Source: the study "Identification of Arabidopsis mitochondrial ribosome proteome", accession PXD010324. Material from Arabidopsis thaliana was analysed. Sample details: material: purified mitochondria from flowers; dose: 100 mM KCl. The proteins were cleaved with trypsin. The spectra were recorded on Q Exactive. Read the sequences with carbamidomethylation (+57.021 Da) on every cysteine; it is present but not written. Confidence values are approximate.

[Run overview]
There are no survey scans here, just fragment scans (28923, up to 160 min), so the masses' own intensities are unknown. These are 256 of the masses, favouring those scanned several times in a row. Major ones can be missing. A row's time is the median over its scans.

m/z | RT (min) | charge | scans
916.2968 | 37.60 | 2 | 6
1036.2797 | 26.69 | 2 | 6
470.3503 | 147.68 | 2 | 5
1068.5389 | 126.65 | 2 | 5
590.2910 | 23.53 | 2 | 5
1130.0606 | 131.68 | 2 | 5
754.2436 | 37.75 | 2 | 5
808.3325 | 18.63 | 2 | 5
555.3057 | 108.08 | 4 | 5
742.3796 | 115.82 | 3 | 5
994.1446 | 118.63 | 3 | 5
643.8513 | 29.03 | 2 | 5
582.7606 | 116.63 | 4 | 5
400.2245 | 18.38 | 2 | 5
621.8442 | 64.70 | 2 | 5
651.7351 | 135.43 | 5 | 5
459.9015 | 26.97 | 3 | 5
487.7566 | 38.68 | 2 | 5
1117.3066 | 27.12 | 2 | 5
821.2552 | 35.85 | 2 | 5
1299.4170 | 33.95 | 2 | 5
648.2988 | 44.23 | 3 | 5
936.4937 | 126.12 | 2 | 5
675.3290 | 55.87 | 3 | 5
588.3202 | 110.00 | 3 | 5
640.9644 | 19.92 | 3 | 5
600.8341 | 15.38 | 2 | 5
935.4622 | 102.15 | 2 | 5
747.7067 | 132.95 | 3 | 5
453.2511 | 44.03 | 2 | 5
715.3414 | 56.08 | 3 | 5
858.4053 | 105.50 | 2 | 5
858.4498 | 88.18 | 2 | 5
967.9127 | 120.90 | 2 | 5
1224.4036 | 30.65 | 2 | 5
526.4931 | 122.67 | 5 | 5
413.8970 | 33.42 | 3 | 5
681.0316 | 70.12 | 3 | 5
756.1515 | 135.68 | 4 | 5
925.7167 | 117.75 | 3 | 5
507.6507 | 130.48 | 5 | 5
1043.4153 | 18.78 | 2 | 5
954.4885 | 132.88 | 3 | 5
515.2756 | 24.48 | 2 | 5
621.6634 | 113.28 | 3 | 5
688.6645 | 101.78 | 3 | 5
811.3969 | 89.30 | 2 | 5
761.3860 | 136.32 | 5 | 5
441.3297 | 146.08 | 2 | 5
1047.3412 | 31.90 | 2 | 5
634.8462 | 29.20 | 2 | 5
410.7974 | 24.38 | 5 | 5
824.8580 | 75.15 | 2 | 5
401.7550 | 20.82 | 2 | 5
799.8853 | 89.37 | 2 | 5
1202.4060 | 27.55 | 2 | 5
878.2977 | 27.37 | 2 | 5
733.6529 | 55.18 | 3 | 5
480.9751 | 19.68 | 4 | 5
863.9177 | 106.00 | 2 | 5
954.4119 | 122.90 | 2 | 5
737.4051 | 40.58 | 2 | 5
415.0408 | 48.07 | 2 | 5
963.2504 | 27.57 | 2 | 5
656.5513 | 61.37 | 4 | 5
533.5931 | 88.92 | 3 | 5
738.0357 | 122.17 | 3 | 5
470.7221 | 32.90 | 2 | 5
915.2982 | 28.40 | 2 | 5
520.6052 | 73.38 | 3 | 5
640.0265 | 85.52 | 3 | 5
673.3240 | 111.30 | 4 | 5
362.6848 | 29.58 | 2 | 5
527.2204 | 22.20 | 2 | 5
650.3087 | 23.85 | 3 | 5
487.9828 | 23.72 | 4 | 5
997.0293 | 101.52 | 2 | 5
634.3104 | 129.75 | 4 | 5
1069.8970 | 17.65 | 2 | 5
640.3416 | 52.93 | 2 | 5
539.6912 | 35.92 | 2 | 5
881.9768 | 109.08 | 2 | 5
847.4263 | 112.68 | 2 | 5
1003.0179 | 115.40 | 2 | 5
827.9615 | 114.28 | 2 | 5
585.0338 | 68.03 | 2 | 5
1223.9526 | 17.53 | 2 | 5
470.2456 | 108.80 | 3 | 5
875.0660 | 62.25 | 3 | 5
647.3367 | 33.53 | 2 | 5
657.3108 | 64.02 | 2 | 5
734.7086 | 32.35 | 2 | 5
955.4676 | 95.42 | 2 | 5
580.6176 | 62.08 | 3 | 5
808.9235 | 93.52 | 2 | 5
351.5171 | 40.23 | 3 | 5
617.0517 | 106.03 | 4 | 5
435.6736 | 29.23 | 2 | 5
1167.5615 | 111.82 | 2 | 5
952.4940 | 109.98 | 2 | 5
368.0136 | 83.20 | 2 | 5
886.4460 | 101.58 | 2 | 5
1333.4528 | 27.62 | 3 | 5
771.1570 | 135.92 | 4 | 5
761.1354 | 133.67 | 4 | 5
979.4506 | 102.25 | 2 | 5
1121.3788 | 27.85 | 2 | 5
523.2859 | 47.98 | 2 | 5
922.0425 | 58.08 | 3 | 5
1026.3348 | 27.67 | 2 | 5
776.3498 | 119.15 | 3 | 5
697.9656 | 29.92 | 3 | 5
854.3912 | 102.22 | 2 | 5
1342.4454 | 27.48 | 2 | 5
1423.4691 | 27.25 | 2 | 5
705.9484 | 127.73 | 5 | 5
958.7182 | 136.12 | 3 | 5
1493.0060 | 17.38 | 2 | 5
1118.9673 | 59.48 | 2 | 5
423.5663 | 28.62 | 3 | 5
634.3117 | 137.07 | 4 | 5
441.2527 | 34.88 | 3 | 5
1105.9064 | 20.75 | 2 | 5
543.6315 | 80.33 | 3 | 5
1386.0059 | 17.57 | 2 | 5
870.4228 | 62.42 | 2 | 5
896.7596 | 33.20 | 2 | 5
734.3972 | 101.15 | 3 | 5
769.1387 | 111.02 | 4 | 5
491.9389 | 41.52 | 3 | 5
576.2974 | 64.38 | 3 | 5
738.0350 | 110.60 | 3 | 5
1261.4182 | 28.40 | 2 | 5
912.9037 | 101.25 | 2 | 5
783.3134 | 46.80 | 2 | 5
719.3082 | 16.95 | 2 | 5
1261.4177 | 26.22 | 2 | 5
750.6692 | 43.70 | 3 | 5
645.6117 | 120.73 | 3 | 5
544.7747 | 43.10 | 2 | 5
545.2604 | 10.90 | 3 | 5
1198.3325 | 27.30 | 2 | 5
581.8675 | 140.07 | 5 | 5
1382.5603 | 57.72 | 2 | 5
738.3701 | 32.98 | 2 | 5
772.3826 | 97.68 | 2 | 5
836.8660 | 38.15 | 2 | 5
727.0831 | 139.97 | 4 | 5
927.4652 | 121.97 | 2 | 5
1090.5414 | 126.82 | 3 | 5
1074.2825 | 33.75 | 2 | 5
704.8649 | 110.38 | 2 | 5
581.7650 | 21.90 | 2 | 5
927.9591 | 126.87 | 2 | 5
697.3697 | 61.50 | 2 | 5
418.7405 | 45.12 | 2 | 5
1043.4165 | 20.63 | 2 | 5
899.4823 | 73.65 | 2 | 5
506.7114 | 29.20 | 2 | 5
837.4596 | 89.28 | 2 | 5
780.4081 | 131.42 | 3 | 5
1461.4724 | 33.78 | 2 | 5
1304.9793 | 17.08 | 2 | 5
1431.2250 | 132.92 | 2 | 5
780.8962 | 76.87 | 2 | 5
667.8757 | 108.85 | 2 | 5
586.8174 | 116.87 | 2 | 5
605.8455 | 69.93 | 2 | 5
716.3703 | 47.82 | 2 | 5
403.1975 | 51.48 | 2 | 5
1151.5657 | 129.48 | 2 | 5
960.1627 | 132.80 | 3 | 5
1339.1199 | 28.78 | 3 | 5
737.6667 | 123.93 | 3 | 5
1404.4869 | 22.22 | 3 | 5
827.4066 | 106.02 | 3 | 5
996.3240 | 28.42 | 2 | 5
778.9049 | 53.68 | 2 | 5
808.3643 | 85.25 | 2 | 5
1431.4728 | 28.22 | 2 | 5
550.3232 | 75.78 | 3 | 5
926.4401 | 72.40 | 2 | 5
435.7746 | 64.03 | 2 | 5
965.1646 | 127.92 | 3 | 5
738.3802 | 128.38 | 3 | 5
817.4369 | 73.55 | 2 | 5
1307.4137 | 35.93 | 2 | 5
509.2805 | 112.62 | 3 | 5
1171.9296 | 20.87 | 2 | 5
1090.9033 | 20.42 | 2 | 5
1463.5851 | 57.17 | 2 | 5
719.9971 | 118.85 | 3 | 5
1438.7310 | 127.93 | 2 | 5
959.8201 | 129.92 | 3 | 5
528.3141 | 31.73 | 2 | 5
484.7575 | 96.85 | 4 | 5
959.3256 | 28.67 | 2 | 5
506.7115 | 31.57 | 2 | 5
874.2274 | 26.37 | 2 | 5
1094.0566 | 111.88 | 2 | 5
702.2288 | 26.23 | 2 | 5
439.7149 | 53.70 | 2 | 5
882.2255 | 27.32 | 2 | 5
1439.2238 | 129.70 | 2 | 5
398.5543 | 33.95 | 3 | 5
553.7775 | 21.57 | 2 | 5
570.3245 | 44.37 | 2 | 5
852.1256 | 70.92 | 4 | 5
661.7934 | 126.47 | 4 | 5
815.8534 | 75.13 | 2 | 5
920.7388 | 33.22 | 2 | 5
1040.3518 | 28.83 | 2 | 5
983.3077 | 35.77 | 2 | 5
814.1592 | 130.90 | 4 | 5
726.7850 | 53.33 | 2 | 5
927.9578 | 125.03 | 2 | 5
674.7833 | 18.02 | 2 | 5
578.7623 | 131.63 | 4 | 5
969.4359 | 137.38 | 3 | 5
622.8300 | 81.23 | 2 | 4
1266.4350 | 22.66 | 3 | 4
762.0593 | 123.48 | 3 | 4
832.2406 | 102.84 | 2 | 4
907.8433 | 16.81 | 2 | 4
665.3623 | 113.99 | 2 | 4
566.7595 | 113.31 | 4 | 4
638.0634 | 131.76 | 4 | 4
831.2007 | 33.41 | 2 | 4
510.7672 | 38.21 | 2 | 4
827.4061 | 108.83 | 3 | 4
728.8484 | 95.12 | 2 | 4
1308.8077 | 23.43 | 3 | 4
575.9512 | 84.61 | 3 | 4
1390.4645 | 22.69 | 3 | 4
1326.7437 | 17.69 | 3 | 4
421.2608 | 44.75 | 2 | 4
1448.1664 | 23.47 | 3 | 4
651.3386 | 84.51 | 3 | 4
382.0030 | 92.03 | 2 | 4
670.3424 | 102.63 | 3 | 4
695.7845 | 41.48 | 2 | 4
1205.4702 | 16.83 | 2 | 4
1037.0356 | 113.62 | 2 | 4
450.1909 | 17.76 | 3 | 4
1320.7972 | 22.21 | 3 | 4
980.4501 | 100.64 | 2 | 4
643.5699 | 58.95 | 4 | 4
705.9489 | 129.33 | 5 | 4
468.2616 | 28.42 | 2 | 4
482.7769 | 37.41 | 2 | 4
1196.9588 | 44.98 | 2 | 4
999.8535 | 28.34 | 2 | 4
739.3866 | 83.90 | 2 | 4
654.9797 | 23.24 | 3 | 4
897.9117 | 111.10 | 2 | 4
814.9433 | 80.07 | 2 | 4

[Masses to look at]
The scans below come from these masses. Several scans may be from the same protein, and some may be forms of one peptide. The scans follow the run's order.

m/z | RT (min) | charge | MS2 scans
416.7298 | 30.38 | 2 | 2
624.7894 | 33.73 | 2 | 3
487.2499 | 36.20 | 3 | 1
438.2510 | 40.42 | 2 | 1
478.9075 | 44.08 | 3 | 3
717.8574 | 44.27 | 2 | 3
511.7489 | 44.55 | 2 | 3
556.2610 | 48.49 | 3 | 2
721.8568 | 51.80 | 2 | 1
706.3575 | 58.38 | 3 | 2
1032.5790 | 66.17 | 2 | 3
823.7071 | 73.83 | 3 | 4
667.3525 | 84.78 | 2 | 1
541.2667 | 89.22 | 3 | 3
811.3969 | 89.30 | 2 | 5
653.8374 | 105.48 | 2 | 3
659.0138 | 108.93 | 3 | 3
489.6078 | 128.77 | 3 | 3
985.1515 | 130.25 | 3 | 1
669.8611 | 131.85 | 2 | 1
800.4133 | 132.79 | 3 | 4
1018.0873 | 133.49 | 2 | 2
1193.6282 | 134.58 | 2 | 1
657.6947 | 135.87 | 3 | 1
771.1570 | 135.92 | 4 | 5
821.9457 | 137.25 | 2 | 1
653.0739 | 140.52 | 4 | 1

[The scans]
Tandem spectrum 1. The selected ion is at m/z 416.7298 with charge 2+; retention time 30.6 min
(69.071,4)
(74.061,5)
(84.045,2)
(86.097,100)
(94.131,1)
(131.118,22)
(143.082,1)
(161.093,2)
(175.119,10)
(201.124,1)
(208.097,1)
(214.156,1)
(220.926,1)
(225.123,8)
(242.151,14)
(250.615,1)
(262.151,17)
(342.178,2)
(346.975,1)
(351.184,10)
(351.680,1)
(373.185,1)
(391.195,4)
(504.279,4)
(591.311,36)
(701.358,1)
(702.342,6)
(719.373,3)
Peak assignments:
y1 175.119
y2 262.151
y3 391.195
y4 504.279
y5 591.311
y6 719.373
b2 242.151
y3-H2O 373.185
y6-H2O 701.358
y6-NH3 702.342
y6-H2O²⁺ 351.184
y6-NH3²⁺ 351.680
b2-NH3 225.123
a2 214.156
int(SL) 201.124
E-H2O immonium 84.045
L/I immonium 86.097
Match: IQSLESR
ID confidence: almost certain, 98%
Protein: Protein disulfide isomerase pTAC5, chloroplastic (PTAC5, A1A6M1) (or a close relative)

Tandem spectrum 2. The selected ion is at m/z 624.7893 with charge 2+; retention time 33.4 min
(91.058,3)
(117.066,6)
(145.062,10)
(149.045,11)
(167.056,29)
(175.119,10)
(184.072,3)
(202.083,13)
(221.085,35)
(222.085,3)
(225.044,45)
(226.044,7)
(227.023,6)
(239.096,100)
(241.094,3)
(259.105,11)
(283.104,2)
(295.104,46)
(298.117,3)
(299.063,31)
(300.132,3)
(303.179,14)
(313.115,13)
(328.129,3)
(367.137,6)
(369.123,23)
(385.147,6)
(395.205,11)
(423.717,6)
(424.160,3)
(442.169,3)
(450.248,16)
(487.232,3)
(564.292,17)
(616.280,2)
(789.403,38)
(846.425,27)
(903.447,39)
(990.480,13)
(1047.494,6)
Peak assignments:
y1 175.119
y2 303.179
y3 450.248
y4 564.292
y6 789.403
y6²⁺ 395.205
y7 846.425
y7²⁺ 423.717
y8 903.447
y9 990.480
y10 1047.494
b2 145.062
b3 202.083
b4 259.105
y9-NH3²⁺ 487.232
b3-H2O 184.072
b4-H2O 241.094
b5-H2O 328.129
b6-H2O 385.147
b7-H2O 442.169
a2 117.066
parent-NH3²⁺ 616.280
Match: SGGGSGGPQNFQR
ID confidence: almost certain, 99%
Protein: MORF1 (AXX17_At4g23500, A0A178V370)

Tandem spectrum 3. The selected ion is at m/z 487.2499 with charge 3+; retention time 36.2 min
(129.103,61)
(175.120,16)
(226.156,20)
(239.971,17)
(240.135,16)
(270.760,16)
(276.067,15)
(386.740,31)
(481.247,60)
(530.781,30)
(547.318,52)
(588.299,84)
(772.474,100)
Peak assignments:
y1 175.120
y5 547.318
y7 772.474
y7²⁺ 386.740
y9²⁺ 530.781
y10²⁺ 588.299
parent-H2O³⁺ 481.247
int(PK) 226.156
int(DC) 276.067
Match: QGVDCQPKASTIR
ID confidence: highly likely, 90%
Protein: phosphoribosylaminoimidazole carboxylase (At2g37690, O80937)

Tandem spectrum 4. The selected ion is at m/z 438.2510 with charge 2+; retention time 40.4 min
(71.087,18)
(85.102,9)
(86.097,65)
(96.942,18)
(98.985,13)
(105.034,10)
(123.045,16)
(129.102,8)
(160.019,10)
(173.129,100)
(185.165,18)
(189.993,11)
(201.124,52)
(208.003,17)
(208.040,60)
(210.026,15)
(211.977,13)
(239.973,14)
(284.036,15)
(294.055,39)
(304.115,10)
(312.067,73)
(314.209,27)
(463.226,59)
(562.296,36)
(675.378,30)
Peak assignments:
y5 463.226
y6 562.296
y7 675.378
b2 201.124
b3 314.209
a2 173.129
L/I immonium 86.097
Match: SILVSGGSR
ID confidence: more likely than not, 70%
Protein: DEAD-box ATP-dependent RNA helicase 39 (RH39, Q56X76), if the peptide is right

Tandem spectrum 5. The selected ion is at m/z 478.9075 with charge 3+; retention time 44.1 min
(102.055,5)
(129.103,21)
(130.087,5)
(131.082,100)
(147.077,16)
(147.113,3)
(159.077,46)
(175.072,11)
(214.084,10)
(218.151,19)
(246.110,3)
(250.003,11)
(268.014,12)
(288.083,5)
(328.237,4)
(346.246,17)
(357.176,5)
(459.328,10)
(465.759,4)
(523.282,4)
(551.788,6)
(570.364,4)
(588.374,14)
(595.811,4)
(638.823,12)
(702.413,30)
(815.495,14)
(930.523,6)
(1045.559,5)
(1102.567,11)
Peak assignments:
y1 147.113
y2 218.151
y3 346.246
y4 459.328
y5 588.374
y6 702.413
y7 815.495
y8 930.523
y8²⁺ 465.759
y9 1045.559
y9²⁺ 523.282
y10 1102.567
y10²⁺ 551.788
y12²⁺ 638.823
b2 159.077
b3 246.110
y1-H2O 129.103
y1-NH3 130.087
y3-H2O 328.237
y5-H2O 570.364
a2 131.082
int(SS-CO) 147.077
int(SS) 175.072
int(GDD) 288.083
int(LNE) 357.176
E immonium 102.055
Match: SASSGDDLNEIKAK
ID confidence: almost certain, 99%
Protein: Heat shock 70 kDa protein 10, mitochondrial (HSP70-10, Q9LDZ0)

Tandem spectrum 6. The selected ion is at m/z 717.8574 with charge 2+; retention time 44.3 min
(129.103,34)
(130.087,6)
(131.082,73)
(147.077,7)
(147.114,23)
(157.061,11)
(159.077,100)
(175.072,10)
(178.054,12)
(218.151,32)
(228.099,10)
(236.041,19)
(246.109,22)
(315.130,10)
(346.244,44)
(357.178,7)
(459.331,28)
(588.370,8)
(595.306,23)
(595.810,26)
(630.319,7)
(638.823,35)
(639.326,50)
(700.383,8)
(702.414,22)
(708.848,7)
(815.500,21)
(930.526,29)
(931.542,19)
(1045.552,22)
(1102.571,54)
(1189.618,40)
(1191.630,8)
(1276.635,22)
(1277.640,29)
Same neutral mass as scan 5, at another charge and at about the same time. Shared peaks include that scan's y4, y5, y6, y7, y8, y9, y10 and y12²⁺.
Peak assignments:
y1 147.114
y2 218.151
y3 346.244
y4 459.331
y5 588.370
y6 702.414
y7 815.500
y8 930.526
y9 1045.552
y10 1102.571
y11 1189.618
y11²⁺ 595.306
y12 1276.635
y12²⁺ 638.823
b2 159.077
b3 246.109
y1-H2O 129.103
y1-NH3 130.087
y12-NH3²⁺ 630.319
b3-H2O 228.099
b4-H2O 315.130
a2 131.082
parent-H2O²⁺ 708.848
int(SS-CO) 147.077
int(SS-H2O) 157.061
int(SS) 175.072
int(LNE) 357.178
y11²⁺ iso1 595.810
y12²⁺ iso1 639.326
y12 iso1 1277.640
Match: SASSGDDLNEIKAK
ID confidence: almost certain, 99%
Protein: Heat shock 70 kDa protein 10, mitochondrial (HSP70-10, Q9LDZ0)

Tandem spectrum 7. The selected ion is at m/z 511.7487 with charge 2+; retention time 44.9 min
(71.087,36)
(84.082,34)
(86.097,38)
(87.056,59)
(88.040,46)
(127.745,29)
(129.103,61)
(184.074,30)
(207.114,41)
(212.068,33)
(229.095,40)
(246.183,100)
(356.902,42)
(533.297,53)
Peak assignments:
y2 246.183
y5 533.297
b2 229.095
y1-H2O 129.103
b2-NH3 212.068
a1 87.056
K-NH3 immonium 84.082
D immonium 88.040
Match: NNNFTADVK
ID confidence: more likely than not, 80%
Protein: Mitochondrial outer membrane protein porin 3 (VDAC3, Q9SMX3), if the peptide is right

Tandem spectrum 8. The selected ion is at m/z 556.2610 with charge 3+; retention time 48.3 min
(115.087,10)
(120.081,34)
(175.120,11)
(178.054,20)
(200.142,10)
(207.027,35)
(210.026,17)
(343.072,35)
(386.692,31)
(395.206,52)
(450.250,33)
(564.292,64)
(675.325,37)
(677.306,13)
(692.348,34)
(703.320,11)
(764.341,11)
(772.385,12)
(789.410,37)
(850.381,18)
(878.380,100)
Compared with scan 2, the neutral mass is about 418.20 Da heavier. Shared peaks include that scan's y1, y3, y4, y6 and y6²⁺. Shifted by that mass: that scan's b4 to 677.306 (b7 here).
Peak assignments:
y1 175.120
y3 450.250
y4 564.292
y5 692.348
y6 789.410
y6²⁺ 395.206
b7 677.306
b8 764.341
b10 878.380
y5-NH3 675.325
y6-NH3 772.385
y6-NH3²⁺ 386.692
a10 850.381
F immonium 120.081
Match: FDRSGGGSGGPQNFQR
ID confidence: highly likely, 90%
Protein: MORF1 (AXX17_At4g23500, A0A178V370)

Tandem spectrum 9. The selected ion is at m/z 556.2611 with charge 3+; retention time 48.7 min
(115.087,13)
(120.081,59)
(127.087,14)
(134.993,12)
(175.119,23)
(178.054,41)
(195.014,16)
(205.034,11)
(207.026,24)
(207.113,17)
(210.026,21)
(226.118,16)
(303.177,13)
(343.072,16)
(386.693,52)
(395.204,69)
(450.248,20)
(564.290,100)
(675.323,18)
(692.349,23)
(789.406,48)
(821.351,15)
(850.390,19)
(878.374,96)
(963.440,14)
The same precursor as scan 8 and at about the same time. The peaks in common include that scan's b10, y1, y3, y4, y5, y6 and y6²⁺.
Peak assignments:
y1 175.119
y2 303.177
y3 450.248
y4 564.290
y5 692.349
y6 789.406
y6²⁺ 395.204
b9 821.351
b10 878.374
y5-NH3 675.323
y6-NH3²⁺ 386.693
int(PQ) 226.118
F immonium 120.081
Match: FDRSGGGSGGPQNFQR
ID confidence: highly likely, 90%
Protein: MORF1 (AXX17_At4g23500, A0A178V370)

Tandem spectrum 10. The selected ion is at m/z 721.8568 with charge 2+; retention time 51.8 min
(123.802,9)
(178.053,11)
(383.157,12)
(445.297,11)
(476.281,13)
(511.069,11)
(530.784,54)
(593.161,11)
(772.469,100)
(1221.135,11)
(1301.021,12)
Peak assignments:
y4 476.281
y7 772.469
y9²⁺ 530.784
b4 383.157
Match: (pyro)-QGVDCQPKASTIR
ID confidence: highly likely, 90%
Protein: phosphoribosylaminoimidazole carboxylase (At2g37690, O80937)

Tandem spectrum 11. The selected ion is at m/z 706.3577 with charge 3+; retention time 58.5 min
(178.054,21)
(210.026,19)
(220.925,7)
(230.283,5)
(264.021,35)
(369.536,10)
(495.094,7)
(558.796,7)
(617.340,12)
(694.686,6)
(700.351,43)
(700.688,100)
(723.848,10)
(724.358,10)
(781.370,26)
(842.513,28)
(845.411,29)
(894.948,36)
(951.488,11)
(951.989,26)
Peak assignments:
y5 617.340
y9²⁺ 558.796
y12²⁺ 723.848
y13²⁺ 781.370
y14²⁺ 845.411
y15²⁺ 894.948
y16²⁺ 951.488
parent-H2O³⁺ 700.351
parent-NH3³⁺ 700.688
Match: QSIVKDQSDREVDVTQNR
ID confidence: highly likely, 90%
Protein: Protein disulfide isomerase pTAC5, chloroplastic (PTAC5, A1A6M1)

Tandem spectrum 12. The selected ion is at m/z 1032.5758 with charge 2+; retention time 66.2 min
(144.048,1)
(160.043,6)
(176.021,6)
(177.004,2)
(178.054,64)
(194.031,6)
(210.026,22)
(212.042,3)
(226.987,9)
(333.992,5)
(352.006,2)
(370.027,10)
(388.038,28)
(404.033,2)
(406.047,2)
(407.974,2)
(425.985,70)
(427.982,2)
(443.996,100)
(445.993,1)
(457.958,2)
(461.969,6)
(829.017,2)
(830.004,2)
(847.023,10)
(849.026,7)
Peak assignments: no assignments
Match: unassigned

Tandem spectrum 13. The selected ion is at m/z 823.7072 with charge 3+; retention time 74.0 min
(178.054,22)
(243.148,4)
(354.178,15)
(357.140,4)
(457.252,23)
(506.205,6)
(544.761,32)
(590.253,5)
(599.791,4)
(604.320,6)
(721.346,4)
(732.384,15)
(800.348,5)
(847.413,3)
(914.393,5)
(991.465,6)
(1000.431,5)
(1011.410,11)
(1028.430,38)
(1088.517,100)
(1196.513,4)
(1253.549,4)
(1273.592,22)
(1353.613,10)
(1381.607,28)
Peak assignments:
y4 457.252
y5 604.320
y6 732.384
y7 847.413
y9 991.465
y10 1088.517
y10²⁺ 544.761
y12 1273.592
y14²⁺ 721.346
b6 800.348
b7 914.393
b8 1028.430
b10 1196.513
b11 1253.549
b12 1381.607
y11-H2O²⁺ 599.791
b8-NH3 1011.410
b8-NH3²⁺ 506.205
b10-NH3²⁺ 590.253
a12 1353.613
int(PAGQ) 354.178
int(PGSD) 357.140
Match: NRDWNNNNPAGQPGSDQFPQGR
ID confidence: almost certain, 99%
Protein: MORF1 (AXX17_At4g23500, A0A178V370)

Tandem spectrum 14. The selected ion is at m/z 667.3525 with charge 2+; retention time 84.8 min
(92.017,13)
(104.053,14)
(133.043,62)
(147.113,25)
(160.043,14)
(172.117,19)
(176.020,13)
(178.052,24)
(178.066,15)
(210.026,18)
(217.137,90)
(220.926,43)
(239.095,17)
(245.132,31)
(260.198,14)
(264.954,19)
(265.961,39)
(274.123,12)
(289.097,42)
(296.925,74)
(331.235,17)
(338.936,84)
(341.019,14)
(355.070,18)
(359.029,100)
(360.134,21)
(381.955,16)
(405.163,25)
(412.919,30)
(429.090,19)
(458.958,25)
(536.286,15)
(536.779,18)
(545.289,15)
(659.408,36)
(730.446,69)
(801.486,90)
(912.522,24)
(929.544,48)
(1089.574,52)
Peak assignments:
y1 147.113
y2 260.198
y3 331.235
y6 659.408
y7 730.446
y8 801.486
y9 929.544
y10 1089.574
y10²⁺ 545.289
b2 245.132
b3 405.163
y9-NH3 912.522
y10-H2O²⁺ 536.286
y10-NH3²⁺ 536.779
a2 217.137
int(LC) 274.123
int(CQ) 289.097
int(CQA) 360.134
M immonium 104.053
C(cam) immonium 133.043
Match: MLCQAASQLAIK
ID confidence: almost certain, 99%
Protein: phosphoribosylaminoimidazole carboxylase (At2g37690, O80937)

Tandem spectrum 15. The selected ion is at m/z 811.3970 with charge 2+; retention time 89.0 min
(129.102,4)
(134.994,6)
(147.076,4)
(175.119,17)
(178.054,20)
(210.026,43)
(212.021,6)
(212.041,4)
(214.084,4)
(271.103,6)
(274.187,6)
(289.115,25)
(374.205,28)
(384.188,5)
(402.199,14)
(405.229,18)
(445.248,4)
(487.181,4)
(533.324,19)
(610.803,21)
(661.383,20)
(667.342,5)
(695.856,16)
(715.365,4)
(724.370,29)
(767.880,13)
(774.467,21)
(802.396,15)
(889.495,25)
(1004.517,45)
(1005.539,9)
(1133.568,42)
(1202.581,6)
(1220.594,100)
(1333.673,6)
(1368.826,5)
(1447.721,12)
Peak assignments:
y1 175.119
y2 274.187
y3 405.229
y4 533.324
y5 661.383
y6 774.467
y7 889.495
y7²⁺ 445.248
y8 1004.517
y9 1133.568
y10 1220.594
y10²⁺ 610.803
y11 1333.673
y11²⁺ 667.342
y12²⁺ 695.856
y13 1447.721
y13²⁺ 724.370
y14²⁺ 767.880
b4 289.115
b5 402.199
y10-H2O 1202.581
y13-H2O²⁺ 715.365
b3-H2O 214.084
b4-H2O 271.103
b5-H2O 384.188
a2 147.076
a5 374.205
parent-H2O²⁺ 802.396
Match: SSGGLSEDDIQKMVR
ID confidence: almost certain, 99%
Protein: Heat shock 70 kDa protein 10, mitochondrial (HSP70-10, Q9LDZ0)

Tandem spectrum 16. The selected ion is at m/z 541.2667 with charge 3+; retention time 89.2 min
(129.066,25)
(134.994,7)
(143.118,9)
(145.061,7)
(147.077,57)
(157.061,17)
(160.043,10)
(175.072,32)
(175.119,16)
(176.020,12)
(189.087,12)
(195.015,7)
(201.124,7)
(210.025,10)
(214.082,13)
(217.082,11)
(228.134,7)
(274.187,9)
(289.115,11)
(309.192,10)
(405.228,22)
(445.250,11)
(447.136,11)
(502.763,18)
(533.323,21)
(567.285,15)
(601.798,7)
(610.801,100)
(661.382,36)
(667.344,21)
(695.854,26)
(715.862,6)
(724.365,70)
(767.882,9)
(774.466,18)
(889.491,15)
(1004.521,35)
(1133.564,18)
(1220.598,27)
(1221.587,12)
Same neutral mass as scan 15, at another charge and at about the same time. The peaks in common include that scan's y8, y9, y10, y10²⁺, y11²⁺, y12²⁺, y13²⁺ and y14²⁺.
Peak assignments:
y1 175.119
y2 274.187
y3 405.228
y4 533.323
y5 661.382
y6 774.466
y7 889.491
y7²⁺ 445.250
y8 1004.521
y8²⁺ 502.763
y9 1133.564
y9²⁺ 567.285
y10 1220.598
y10²⁺ 610.801
y11²⁺ 667.344
y12²⁺ 695.854
y13²⁺ 724.365
y14²⁺ 767.882
b2 175.072
b4 289.115
y10-H2O²⁺ 601.798
b2-H2O 157.061
b3-H2O 214.082
a2 147.077
int(SG) 145.061
int(SE-CO) 189.087
int(LS) 201.124
int(SE) 217.082
int(GGL) 228.134
int(SEDD) 447.136
Match: SSGGLSEDDIQKMVR
ID confidence: almost certain, 99%
Protein: Heat shock 70 kDa protein 10, mitochondrial (HSP70-10, Q9LDZ0)

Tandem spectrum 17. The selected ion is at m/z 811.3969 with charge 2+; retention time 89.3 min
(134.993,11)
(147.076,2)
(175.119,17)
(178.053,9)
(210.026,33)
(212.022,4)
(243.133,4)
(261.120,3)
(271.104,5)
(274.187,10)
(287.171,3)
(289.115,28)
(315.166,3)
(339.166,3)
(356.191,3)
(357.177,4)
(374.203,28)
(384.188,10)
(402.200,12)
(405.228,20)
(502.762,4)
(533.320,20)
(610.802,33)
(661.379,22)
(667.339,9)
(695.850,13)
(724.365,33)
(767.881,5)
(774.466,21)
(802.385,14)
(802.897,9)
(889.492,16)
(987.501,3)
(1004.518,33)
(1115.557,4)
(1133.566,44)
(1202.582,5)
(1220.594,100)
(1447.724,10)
Same precursor as scan 15 and at about the same time. The peaks in common include that scan's y9, y10, y10²⁺, y11²⁺, y12²⁺, y13, y13²⁺ and y14²⁺.
Peak assignments:
y1 175.119
y2 274.187
y3 405.228
y4 533.320
y5 661.379
y6 774.466
y7 889.492
y8 1004.518
y8²⁺ 502.762
y9 1133.566
y10 1220.594
y10²⁺ 610.802
y11²⁺ 667.339
y12²⁺ 695.850
y13 1447.724
y13²⁺ 724.365
y14²⁺ 767.881
b4 289.115
b5 402.200
y8-NH3 987.501
y9-H2O 1115.557
y10-H2O 1202.582
b4-H2O 271.104
b5-H2O 384.188
a2 147.076
a4 261.120
a5 374.203
parent-H2O²⁺ 802.385
int(SGGL) 315.166
int(DIQ) 357.177
Match: SSGGLSEDDIQKMVR
ID confidence: almost certain, 99%
Protein: Heat shock 70 kDa protein 10, mitochondrial (HSP70-10, Q9LDZ0)

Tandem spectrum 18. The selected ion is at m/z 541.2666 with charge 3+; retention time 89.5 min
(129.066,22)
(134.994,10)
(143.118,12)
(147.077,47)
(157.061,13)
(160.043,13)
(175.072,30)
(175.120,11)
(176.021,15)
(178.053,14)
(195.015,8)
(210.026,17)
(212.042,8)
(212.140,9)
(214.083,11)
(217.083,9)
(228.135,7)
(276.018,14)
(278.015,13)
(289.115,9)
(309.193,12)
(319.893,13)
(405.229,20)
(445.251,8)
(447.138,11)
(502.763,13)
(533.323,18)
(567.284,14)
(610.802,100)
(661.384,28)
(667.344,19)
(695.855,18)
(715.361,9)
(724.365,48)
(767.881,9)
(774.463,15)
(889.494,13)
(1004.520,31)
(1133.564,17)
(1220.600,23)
The same precursor as scan 16 and at about the same time. Shared peaks include that scan's y9, y9²⁺, y10, y10²⁺, y11²⁺, y12²⁺, y13²⁺ and y14²⁺.
Peak assignments:
y1 175.120
y3 405.229
y4 533.323
y5 661.384
y6 774.463
y7 889.494
y7²⁺ 445.251
y8 1004.520
y8²⁺ 502.763
y9 1133.564
y9²⁺ 567.284
y10 1220.600
y10²⁺ 610.802
y11²⁺ 667.344
y12²⁺ 695.855
y13²⁺ 724.365
y14²⁺ 767.881
b2 175.072
b4 289.115
y13-H2O²⁺ 715.361
b2-H2O 157.061
b3-H2O 214.083
a2 147.077
int(SE) 217.083
int(GGL) 228.135
int(SEDD) 447.138
Match: SSGGLSEDDIQKMVR
ID confidence: almost certain, 99%
Protein: Heat shock 70 kDa protein 10, mitochondrial (HSP70-10, Q9LDZ0)

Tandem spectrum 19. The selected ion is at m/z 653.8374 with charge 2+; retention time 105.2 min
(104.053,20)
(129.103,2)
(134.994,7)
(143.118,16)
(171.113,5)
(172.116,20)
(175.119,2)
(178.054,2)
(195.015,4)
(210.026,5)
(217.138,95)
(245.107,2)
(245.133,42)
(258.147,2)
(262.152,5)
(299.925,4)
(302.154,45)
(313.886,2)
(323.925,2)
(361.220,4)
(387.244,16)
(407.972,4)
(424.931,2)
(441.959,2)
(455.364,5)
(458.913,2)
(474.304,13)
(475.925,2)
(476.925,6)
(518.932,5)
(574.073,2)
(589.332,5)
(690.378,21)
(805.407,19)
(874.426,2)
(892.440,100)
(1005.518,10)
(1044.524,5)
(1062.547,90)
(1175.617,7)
Peak assignments:
y1 175.119
y2 262.152
y3 361.220
y4 474.304
y5 589.332
y6 690.378
y7 805.407
y8 892.440
y9 1005.518
y10 1062.547
b2 245.133
b3 302.154
y8-H2O 874.426
a2 217.138
int(LG-CO) 143.118
int(LG) 171.113
int(GIS) 258.147
M immonium 104.053
Match: MLGISDTDLVSR
ID confidence: almost certain, 99%
Protein: phosphoribosylaminoimidazole carboxylase (At2g37690, O80937)

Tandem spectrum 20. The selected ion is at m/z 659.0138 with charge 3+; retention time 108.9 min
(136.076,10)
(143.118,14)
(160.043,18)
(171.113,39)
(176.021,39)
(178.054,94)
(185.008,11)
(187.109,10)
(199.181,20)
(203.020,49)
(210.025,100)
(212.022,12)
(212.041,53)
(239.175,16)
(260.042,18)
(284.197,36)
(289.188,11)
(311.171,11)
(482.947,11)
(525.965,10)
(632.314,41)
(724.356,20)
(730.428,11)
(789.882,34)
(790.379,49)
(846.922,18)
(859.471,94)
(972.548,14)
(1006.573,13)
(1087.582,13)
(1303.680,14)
Peak assignments:
y3 289.188
y8 859.471
y9 972.548
y10 1087.582
y14²⁺ 724.356
y15²⁺ 789.882
b2 171.113
b3 284.197
a2 143.118
y15²⁺ iso1 790.379
Match: VAIIMGSDTDLPVMKDAAK
ID confidence: almost certain, 99%
Protein: phosphoribosylaminoimidazole carboxylase (At2g37690, O80937)

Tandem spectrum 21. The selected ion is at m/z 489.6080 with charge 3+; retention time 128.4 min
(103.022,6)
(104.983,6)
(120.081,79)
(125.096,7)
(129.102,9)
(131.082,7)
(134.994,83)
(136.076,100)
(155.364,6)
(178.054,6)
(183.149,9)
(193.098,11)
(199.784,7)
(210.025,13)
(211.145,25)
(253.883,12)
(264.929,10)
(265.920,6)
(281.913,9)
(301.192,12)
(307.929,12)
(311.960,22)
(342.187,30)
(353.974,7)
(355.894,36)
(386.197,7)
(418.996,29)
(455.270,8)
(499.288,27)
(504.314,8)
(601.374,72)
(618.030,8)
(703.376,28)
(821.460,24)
Peak assignments:
y4 504.314
y5 601.374
y5²⁺ 301.192
y7 821.460
b4 386.197
b5 499.288
b7 703.376
y1-H2O 129.102
b3-H2O²⁺ 120.081
int(PL-CO) 183.149
int(PL) 211.145
int(PLM) 342.187
int(PLMI) 455.270
Y immonium 136.076
Match: KAGELFGYPLMIK
ID confidence: almost certain, 99%
Protein: phosphoribosylaminoimidazole carboxylase (At2g37690, O80937)

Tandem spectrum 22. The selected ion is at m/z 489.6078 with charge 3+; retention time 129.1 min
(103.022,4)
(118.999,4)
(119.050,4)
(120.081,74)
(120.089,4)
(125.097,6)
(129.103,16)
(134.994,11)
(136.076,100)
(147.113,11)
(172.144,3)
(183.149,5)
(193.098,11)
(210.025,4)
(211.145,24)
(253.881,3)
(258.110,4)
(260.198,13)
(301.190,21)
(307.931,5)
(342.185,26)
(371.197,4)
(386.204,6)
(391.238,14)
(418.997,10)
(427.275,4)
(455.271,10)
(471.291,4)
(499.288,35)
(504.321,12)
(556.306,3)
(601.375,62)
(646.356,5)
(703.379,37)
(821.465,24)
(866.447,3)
The same precursor as scan 21. Recurring here: that scan's b4, b5, b7, y4, y5, y5²⁺ and y7.
Peak assignments:
y1 147.113
y2 260.198
y3 391.238
y4 504.321
y5 601.375
y5²⁺ 301.190
y7 821.465
b4 386.204
b5 499.288
b6 646.356
b7 703.379
b8 866.447
y1-H2O 129.103
b3-H2O²⁺ 120.081
a2 172.144
a5 471.291
int(PL-CO) 183.149
int(PL) 211.145
int(AGE) 258.110
int(PLM) 342.185
int(PLMI) 455.271
Y immonium 136.076
Match: KAGELFGYPLMIK
ID confidence: almost certain, 99%
Protein: phosphoribosylaminoimidazole carboxylase (At2g37690, O80937)

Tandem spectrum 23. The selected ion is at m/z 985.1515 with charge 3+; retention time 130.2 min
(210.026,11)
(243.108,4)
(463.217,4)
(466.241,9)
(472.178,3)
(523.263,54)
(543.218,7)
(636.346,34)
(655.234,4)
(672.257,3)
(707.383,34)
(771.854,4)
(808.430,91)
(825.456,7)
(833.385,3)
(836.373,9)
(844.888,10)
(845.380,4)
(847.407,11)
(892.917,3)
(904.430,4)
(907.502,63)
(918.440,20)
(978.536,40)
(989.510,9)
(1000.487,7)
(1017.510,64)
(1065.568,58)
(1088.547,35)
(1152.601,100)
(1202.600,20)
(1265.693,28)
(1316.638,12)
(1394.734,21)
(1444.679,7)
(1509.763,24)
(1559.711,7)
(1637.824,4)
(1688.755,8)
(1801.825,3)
Peak assignments:
y4 466.241
y5 523.263
y6 636.346
y7 707.383
y8 808.430
y9 907.502
y10 978.536
y11 1065.568
y12 1152.601
y13 1265.693
y14 1394.734
y15 1509.763
y16 1637.824
b4 463.217
b8 847.407
b9 918.440
b10 1017.510
b11 1088.547
b12 1202.600
b13 1316.638
b14 1444.679
b15 1559.711
b16 1688.755
b16²⁺ 844.888
b17 1801.825
b10-NH3 1000.487
b15-NH3²⁺ 771.854
b16-NH3²⁺ 836.373
b17-NH3²⁺ 892.917
a10 989.510
int(NQ) 243.108
int(NNQD) 472.178
Match: LAYDGRGNAVANNQDELSSAVTALGGFSR
ID confidence: almost certain, 99%
Protein: phosphoribosylaminoimidazole carboxylase (At2g37690, O80937)

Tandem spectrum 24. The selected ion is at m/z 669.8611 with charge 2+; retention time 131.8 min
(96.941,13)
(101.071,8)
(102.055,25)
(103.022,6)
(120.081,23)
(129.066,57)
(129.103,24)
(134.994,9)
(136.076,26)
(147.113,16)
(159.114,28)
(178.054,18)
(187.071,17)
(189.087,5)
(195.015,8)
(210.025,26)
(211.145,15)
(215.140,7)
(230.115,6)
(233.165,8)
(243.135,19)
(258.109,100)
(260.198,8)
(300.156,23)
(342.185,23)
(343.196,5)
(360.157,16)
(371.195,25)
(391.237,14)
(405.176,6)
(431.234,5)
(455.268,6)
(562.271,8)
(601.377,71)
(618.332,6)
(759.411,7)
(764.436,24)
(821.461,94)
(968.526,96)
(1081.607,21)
Against scan 22, this peptide measures about 128.09 Da lighter. Recurring here: that scan's y1, y2, y3, y5 and y7. Shifted by that mass: that scan's b4 to 258.109 (b3 here), b5 to 371.195 (b4 here).
Peak assignments:
y1 147.113
y2 260.198
y3 391.237
y5 601.377
y6 764.436
y7 821.461
y8 968.526
y9 1081.607
b2 129.066
b3 258.109
b4 371.195
y1-H2O 129.103
a2 101.071
a3 230.115
a4 343.196
int(GE) 187.071
int(PL) 211.145
int(EL-CO) 215.140
int(EL) 243.135
int(GEL) 300.156
int(PLM) 342.185
int(GYPL) 431.234
int(PLMI) 455.268
E immonium 102.055
F immonium 120.081
Y immonium 136.076
Match: AGELFGYPLMIK
ID confidence: almost certain, 99%
Protein: phosphoribosylaminoimidazole carboxylase (At2g37690, O80937)

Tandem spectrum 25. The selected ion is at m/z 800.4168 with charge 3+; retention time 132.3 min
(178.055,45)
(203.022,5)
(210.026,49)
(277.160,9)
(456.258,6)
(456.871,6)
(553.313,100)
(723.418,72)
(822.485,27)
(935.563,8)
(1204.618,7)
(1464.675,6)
Peak assignments:
y4 456.258
y5 553.313
y5²⁺ 277.160
y7 723.418
y8 822.485
y9 935.563
b13 1464.675
Match: EMATDNKLLGEFDLVGIPPSPR
ID confidence: about even, 60%
Protein: Heat shock 70 kDa protein 10, mitochondrial (HSP70-10, Q9LDZ0), if the peptide is right

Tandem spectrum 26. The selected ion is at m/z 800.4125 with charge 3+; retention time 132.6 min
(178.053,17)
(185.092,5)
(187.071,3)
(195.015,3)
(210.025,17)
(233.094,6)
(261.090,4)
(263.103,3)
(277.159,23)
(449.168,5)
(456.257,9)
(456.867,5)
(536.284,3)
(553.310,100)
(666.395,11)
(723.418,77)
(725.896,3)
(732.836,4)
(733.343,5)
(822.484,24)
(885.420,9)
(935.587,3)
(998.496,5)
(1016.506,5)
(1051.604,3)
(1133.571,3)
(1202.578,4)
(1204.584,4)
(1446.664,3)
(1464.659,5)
Peak assignments:
y4 456.257
y5 553.310
y5²⁺ 277.159
y6 666.395
y7 723.418
y8 822.484
b2 261.090
b9 1016.506
b11 1202.578
b13 1464.659
b13²⁺ 732.836
y5-NH3 536.284
b8-H2O 885.420
b9-H2O 998.496
b13-H2O 1446.664
a2 233.094
int(PS) 185.092
int(GE) 187.071
int(FD) 263.103
int(GEFD) 449.168
b13²⁺ iso1 733.343
Match: EMATDNKLLGEFDLVGIPPSPR
ID confidence: highly likely, 90%
Protein: Heat shock 70 kDa protein 10, mitochondrial (HSP70-10, Q9LDZ0)

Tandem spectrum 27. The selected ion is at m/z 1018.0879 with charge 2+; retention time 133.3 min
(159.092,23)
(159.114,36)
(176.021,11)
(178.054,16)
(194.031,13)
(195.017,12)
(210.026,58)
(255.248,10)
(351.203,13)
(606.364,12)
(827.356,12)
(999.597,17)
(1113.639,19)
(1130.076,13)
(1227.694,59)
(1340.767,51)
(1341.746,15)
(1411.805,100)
Peak assignments:
y10 999.597
y11 1113.639
y12 1227.694
y13 1340.767
y14 1411.805
b7-H2O 606.364
Match: GVPVATVAINNATNAALLAVR
ID confidence: highly likely, 90%
Protein: phosphoribosylaminoimidazole carboxylase (At2g37690, O80937)

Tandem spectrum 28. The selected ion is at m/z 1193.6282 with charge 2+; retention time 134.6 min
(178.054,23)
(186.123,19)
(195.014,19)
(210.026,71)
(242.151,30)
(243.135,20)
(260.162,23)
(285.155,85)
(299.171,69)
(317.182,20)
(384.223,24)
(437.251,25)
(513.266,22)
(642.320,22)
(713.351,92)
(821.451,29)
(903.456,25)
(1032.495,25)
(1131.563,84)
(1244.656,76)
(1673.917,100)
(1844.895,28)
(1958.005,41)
Peak assignments:
y2 260.162
y3 317.182
y16 1673.917
b3 285.155
b4 384.223
b5 513.266
b6 642.320
b7 713.351
y2-H2O 242.151
y2-NH3 243.135
y3-H2O 299.171
Match: AVNVEEAPSDFKVTGAEVILGQI
ID confidence: highly likely, 90%
Protein: Peroxiredoxin-2F, mitochondrial (PRXIIF, Q9M7T0)

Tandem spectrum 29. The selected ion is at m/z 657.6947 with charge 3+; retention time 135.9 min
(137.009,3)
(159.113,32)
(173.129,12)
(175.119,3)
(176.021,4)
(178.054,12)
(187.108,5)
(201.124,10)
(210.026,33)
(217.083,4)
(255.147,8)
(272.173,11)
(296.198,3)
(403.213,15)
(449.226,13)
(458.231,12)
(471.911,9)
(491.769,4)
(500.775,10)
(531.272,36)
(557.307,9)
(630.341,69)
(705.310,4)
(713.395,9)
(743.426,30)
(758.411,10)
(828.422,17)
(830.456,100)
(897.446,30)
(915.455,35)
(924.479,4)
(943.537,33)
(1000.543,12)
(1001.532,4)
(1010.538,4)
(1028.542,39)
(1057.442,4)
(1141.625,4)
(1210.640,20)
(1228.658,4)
Peak assignments:
y1 175.119
y2 272.173
y3 403.213
y4 531.272
y5 630.341
y6 743.426
y7 830.456
y8 943.537
b5 557.307
b7 713.395
b8 828.422
b9 915.455
b9²⁺ 458.231
b10 1028.542
b11 1141.625
b12 1228.658
y2-NH3 255.147
b9-H2O 897.446
b9-H2O²⁺ 449.226
b10-H2O 1010.538
b12-H2O 1210.640
a10 1000.543
int(SL-CO) 173.129
int(SL) 201.124
Match: ATRLDGVDSLLSIVQMPR
ID confidence: almost certain, 99%
Protein: phosphoribosylaminoimidazole carboxylase (At2g37690, O80937)

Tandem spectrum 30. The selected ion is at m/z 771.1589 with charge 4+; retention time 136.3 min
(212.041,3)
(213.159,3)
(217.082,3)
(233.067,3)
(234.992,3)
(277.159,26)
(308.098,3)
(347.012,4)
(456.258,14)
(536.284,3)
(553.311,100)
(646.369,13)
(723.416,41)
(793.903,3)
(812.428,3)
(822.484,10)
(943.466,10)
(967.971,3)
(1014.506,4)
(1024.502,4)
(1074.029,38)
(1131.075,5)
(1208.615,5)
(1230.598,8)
Relative to scan 26, the neutral mass is about 682.39 Da heavier. Shared peaks include scan 26's y4, y5, y5²⁺, y7 and y8. Shifted by that mass, divided by the ion's charge: that scan's b2 to 943.466 (b8 here), b13²⁺ to 1074.029 (b19²⁺ here).
Peak assignments:
y4 456.258
y5 553.311
y5²⁺ 277.159
y7 723.416
y8 822.484
b2 213.159
b7 812.428
b8 943.466
b9 1014.506
b19²⁺ 1074.029
b22²⁺ 1208.615
y5-NH3 536.284
int(TD) 217.082
Match: VLQGEREMATDNKLLGEFDLVGIPPSPR
ID confidence: highly likely, 90%
Protein: Heat shock 70 kDa protein 10, mitochondrial (HSP70-10, Q9LDZ0)

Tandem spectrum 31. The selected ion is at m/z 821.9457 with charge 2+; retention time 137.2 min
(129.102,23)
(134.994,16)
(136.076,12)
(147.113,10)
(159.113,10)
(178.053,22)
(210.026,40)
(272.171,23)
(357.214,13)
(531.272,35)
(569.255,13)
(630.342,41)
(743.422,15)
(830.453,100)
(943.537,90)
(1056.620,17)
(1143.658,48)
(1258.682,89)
Relative to scan 29, this peptide measures about 328.19 Da lighter. Recurring here: that scan's y2, y4, y5, y6, y7 and y8.
Peak assignments:
y2 272.171
y4 531.272
y5 630.342
y6 743.422
y7 830.453
y8 943.537
y9 1056.620
y10 1143.658
y11 1258.682
b6-H2O 569.255
Match: LDGVDSLLSIVQMPR
ID confidence: almost certain, 99%
Protein: phosphoribosylaminoimidazole carboxylase (At2g37690, O80937)

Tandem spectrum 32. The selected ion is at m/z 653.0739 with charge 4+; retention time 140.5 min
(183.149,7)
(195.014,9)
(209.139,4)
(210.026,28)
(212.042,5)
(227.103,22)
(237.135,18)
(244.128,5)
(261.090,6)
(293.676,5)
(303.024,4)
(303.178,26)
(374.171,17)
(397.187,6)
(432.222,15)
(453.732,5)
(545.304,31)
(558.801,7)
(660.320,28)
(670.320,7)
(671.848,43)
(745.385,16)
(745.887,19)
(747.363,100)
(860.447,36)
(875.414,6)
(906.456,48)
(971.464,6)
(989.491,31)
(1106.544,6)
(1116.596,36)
Peak assignments:
y3 303.178
y4 432.222
y5 545.304
y7 747.363
y8 860.447
y9 989.491
b2 237.135
b7²⁺ 397.187
b8 906.456
b8²⁺ 453.732
b10 1116.596
b10²⁺ 558.801
b12²⁺ 671.848
b13²⁺ 745.385
a2 209.139
int(PE) 227.103
int(ME) 261.090
int(PEF) 374.171
b13²⁺ iso1 745.887
Match: VHFSQHGIPLPEFMEISDIEGAR
ID confidence: almost certain, 99%
Protein: phosphoribosylaminoimidazole carboxylase (At2g37690, O80937)

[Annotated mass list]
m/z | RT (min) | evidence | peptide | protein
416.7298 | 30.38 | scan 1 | IQSLESR | PTAC5 (or a close relative)
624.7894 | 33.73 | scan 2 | SGGGSGGPQNFQR | MORF1 (A0A178V370)
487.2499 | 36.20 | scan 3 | QGVDCQPKASTIR | phosphoribosylaminoimidazole carboxylase (O80937)
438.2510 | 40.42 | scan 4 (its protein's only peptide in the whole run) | SILVSGGSR (uncertain) | RH39, if the peptide is right (rests on one peptide)
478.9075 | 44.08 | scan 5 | SASSGDDLNEIKAK | HSP70-10
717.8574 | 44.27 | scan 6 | SASSGDDLNEIKAK | HSP70-10
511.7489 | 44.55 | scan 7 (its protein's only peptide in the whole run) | NNNFTADVK (uncertain) | VDAC3, if the peptide is right (rests on one peptide)
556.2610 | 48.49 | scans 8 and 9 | FDRSGGGSGGPQNFQR | MORF1 (A0A178V370)
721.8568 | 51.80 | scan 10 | (pyro)-QGVDCQPKASTIR | phosphoribosylaminoimidazole carboxylase (O80937)
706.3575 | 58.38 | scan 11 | QSIVKDQSDREVDVTQNR | PTAC5
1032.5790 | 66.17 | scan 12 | not assigned | -
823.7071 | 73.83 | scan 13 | NRDWNNNNPAGQPGSDQFPQGR | MORF1 (A0A178V370)
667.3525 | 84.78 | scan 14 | MLCQAASQLAIK | phosphoribosylaminoimidazole carboxylase (O80937)
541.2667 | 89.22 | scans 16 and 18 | SSGGLSEDDIQKMVR | HSP70-10
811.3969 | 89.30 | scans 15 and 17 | SSGGLSEDDIQKMVR | HSP70-10
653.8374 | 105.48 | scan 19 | MLGISDTDLVSR | phosphoribosylaminoimidazole carboxylase (O80937)
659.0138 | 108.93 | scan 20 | VAIIMGSDTDLPVMKDAAK | phosphoribosylaminoimidazole carboxylase (O80937)
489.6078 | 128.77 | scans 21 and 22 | KAGELFGYPLMIK | phosphoribosylaminoimidazole carboxylase (O80937)
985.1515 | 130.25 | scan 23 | LAYDGRGNAVANNQDELSSAVTALGGFSR | phosphoribosylaminoimidazole carboxylase (O80937)
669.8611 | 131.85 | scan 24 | AGELFGYPLMIK | phosphoribosylaminoimidazole carboxylase (O80937)
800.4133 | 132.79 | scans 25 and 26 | EMATDNKLLGEFDLVGIPPSPR | HSP70-10
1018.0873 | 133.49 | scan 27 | GVPVATVAINNATNAALLAVR | phosphoribosylaminoimidazole carboxylase (O80937)
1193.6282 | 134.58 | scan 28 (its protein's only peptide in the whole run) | AVNVEEAPSDFKVTGAEVILGQI | PRXIIF (rests on one peptide)
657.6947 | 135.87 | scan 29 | ATRLDGVDSLLSIVQMPR | phosphoribosylaminoimidazole carboxylase (O80937)
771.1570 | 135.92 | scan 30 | VLQGEREMATDNKLLGEFDLVGIPPSPR | HSP70-10
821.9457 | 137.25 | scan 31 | LDGVDSLLSIVQMPR | phosphoribosylaminoimidazole carboxylase (O80937)
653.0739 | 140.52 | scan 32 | VHFSQHGIPLPEFMEISDIEGAR | phosphoribosylaminoimidazole carboxylase (O80937)

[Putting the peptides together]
- Scans 1 and 11: 2 peptides of Protein disulfide isomerase pTAC5, chloroplastic (PTAC5, A1A6M1). These scans cover residues 93-99 and 280-297 of its 387 residues. 1 of the peptides could also come from a close relative.
- Scans 2, 8, 9 and 13: 3 peptides of MORF1 (AXX17_At4g23500, A0A178V370). These scans cover residues 204-219 and 383-404 of its 406 residues.
- Scans 3, 10, 14, 19, 20, 21, 22, 23, 24, 27, 29, 31 and 32: 11 peptides of phosphoribosylaminoimidazole carboxylase (At2g37690, O80937). These scans cover residues 104-115, 173-185, 195-230, 234-262, 480-498 and 565-615 of its 645 residues.
- Scans 5, 6, 15, 16, 17, 18, 26 and 30: 4 peptides of Heat shock 70 kDa protein 10, mitochondrial (HSP70-10, Q9LDZ0). These scans cover residues 489-516, 552-566 and 623-636 of its 682 residues. Scan 25 may belong here too.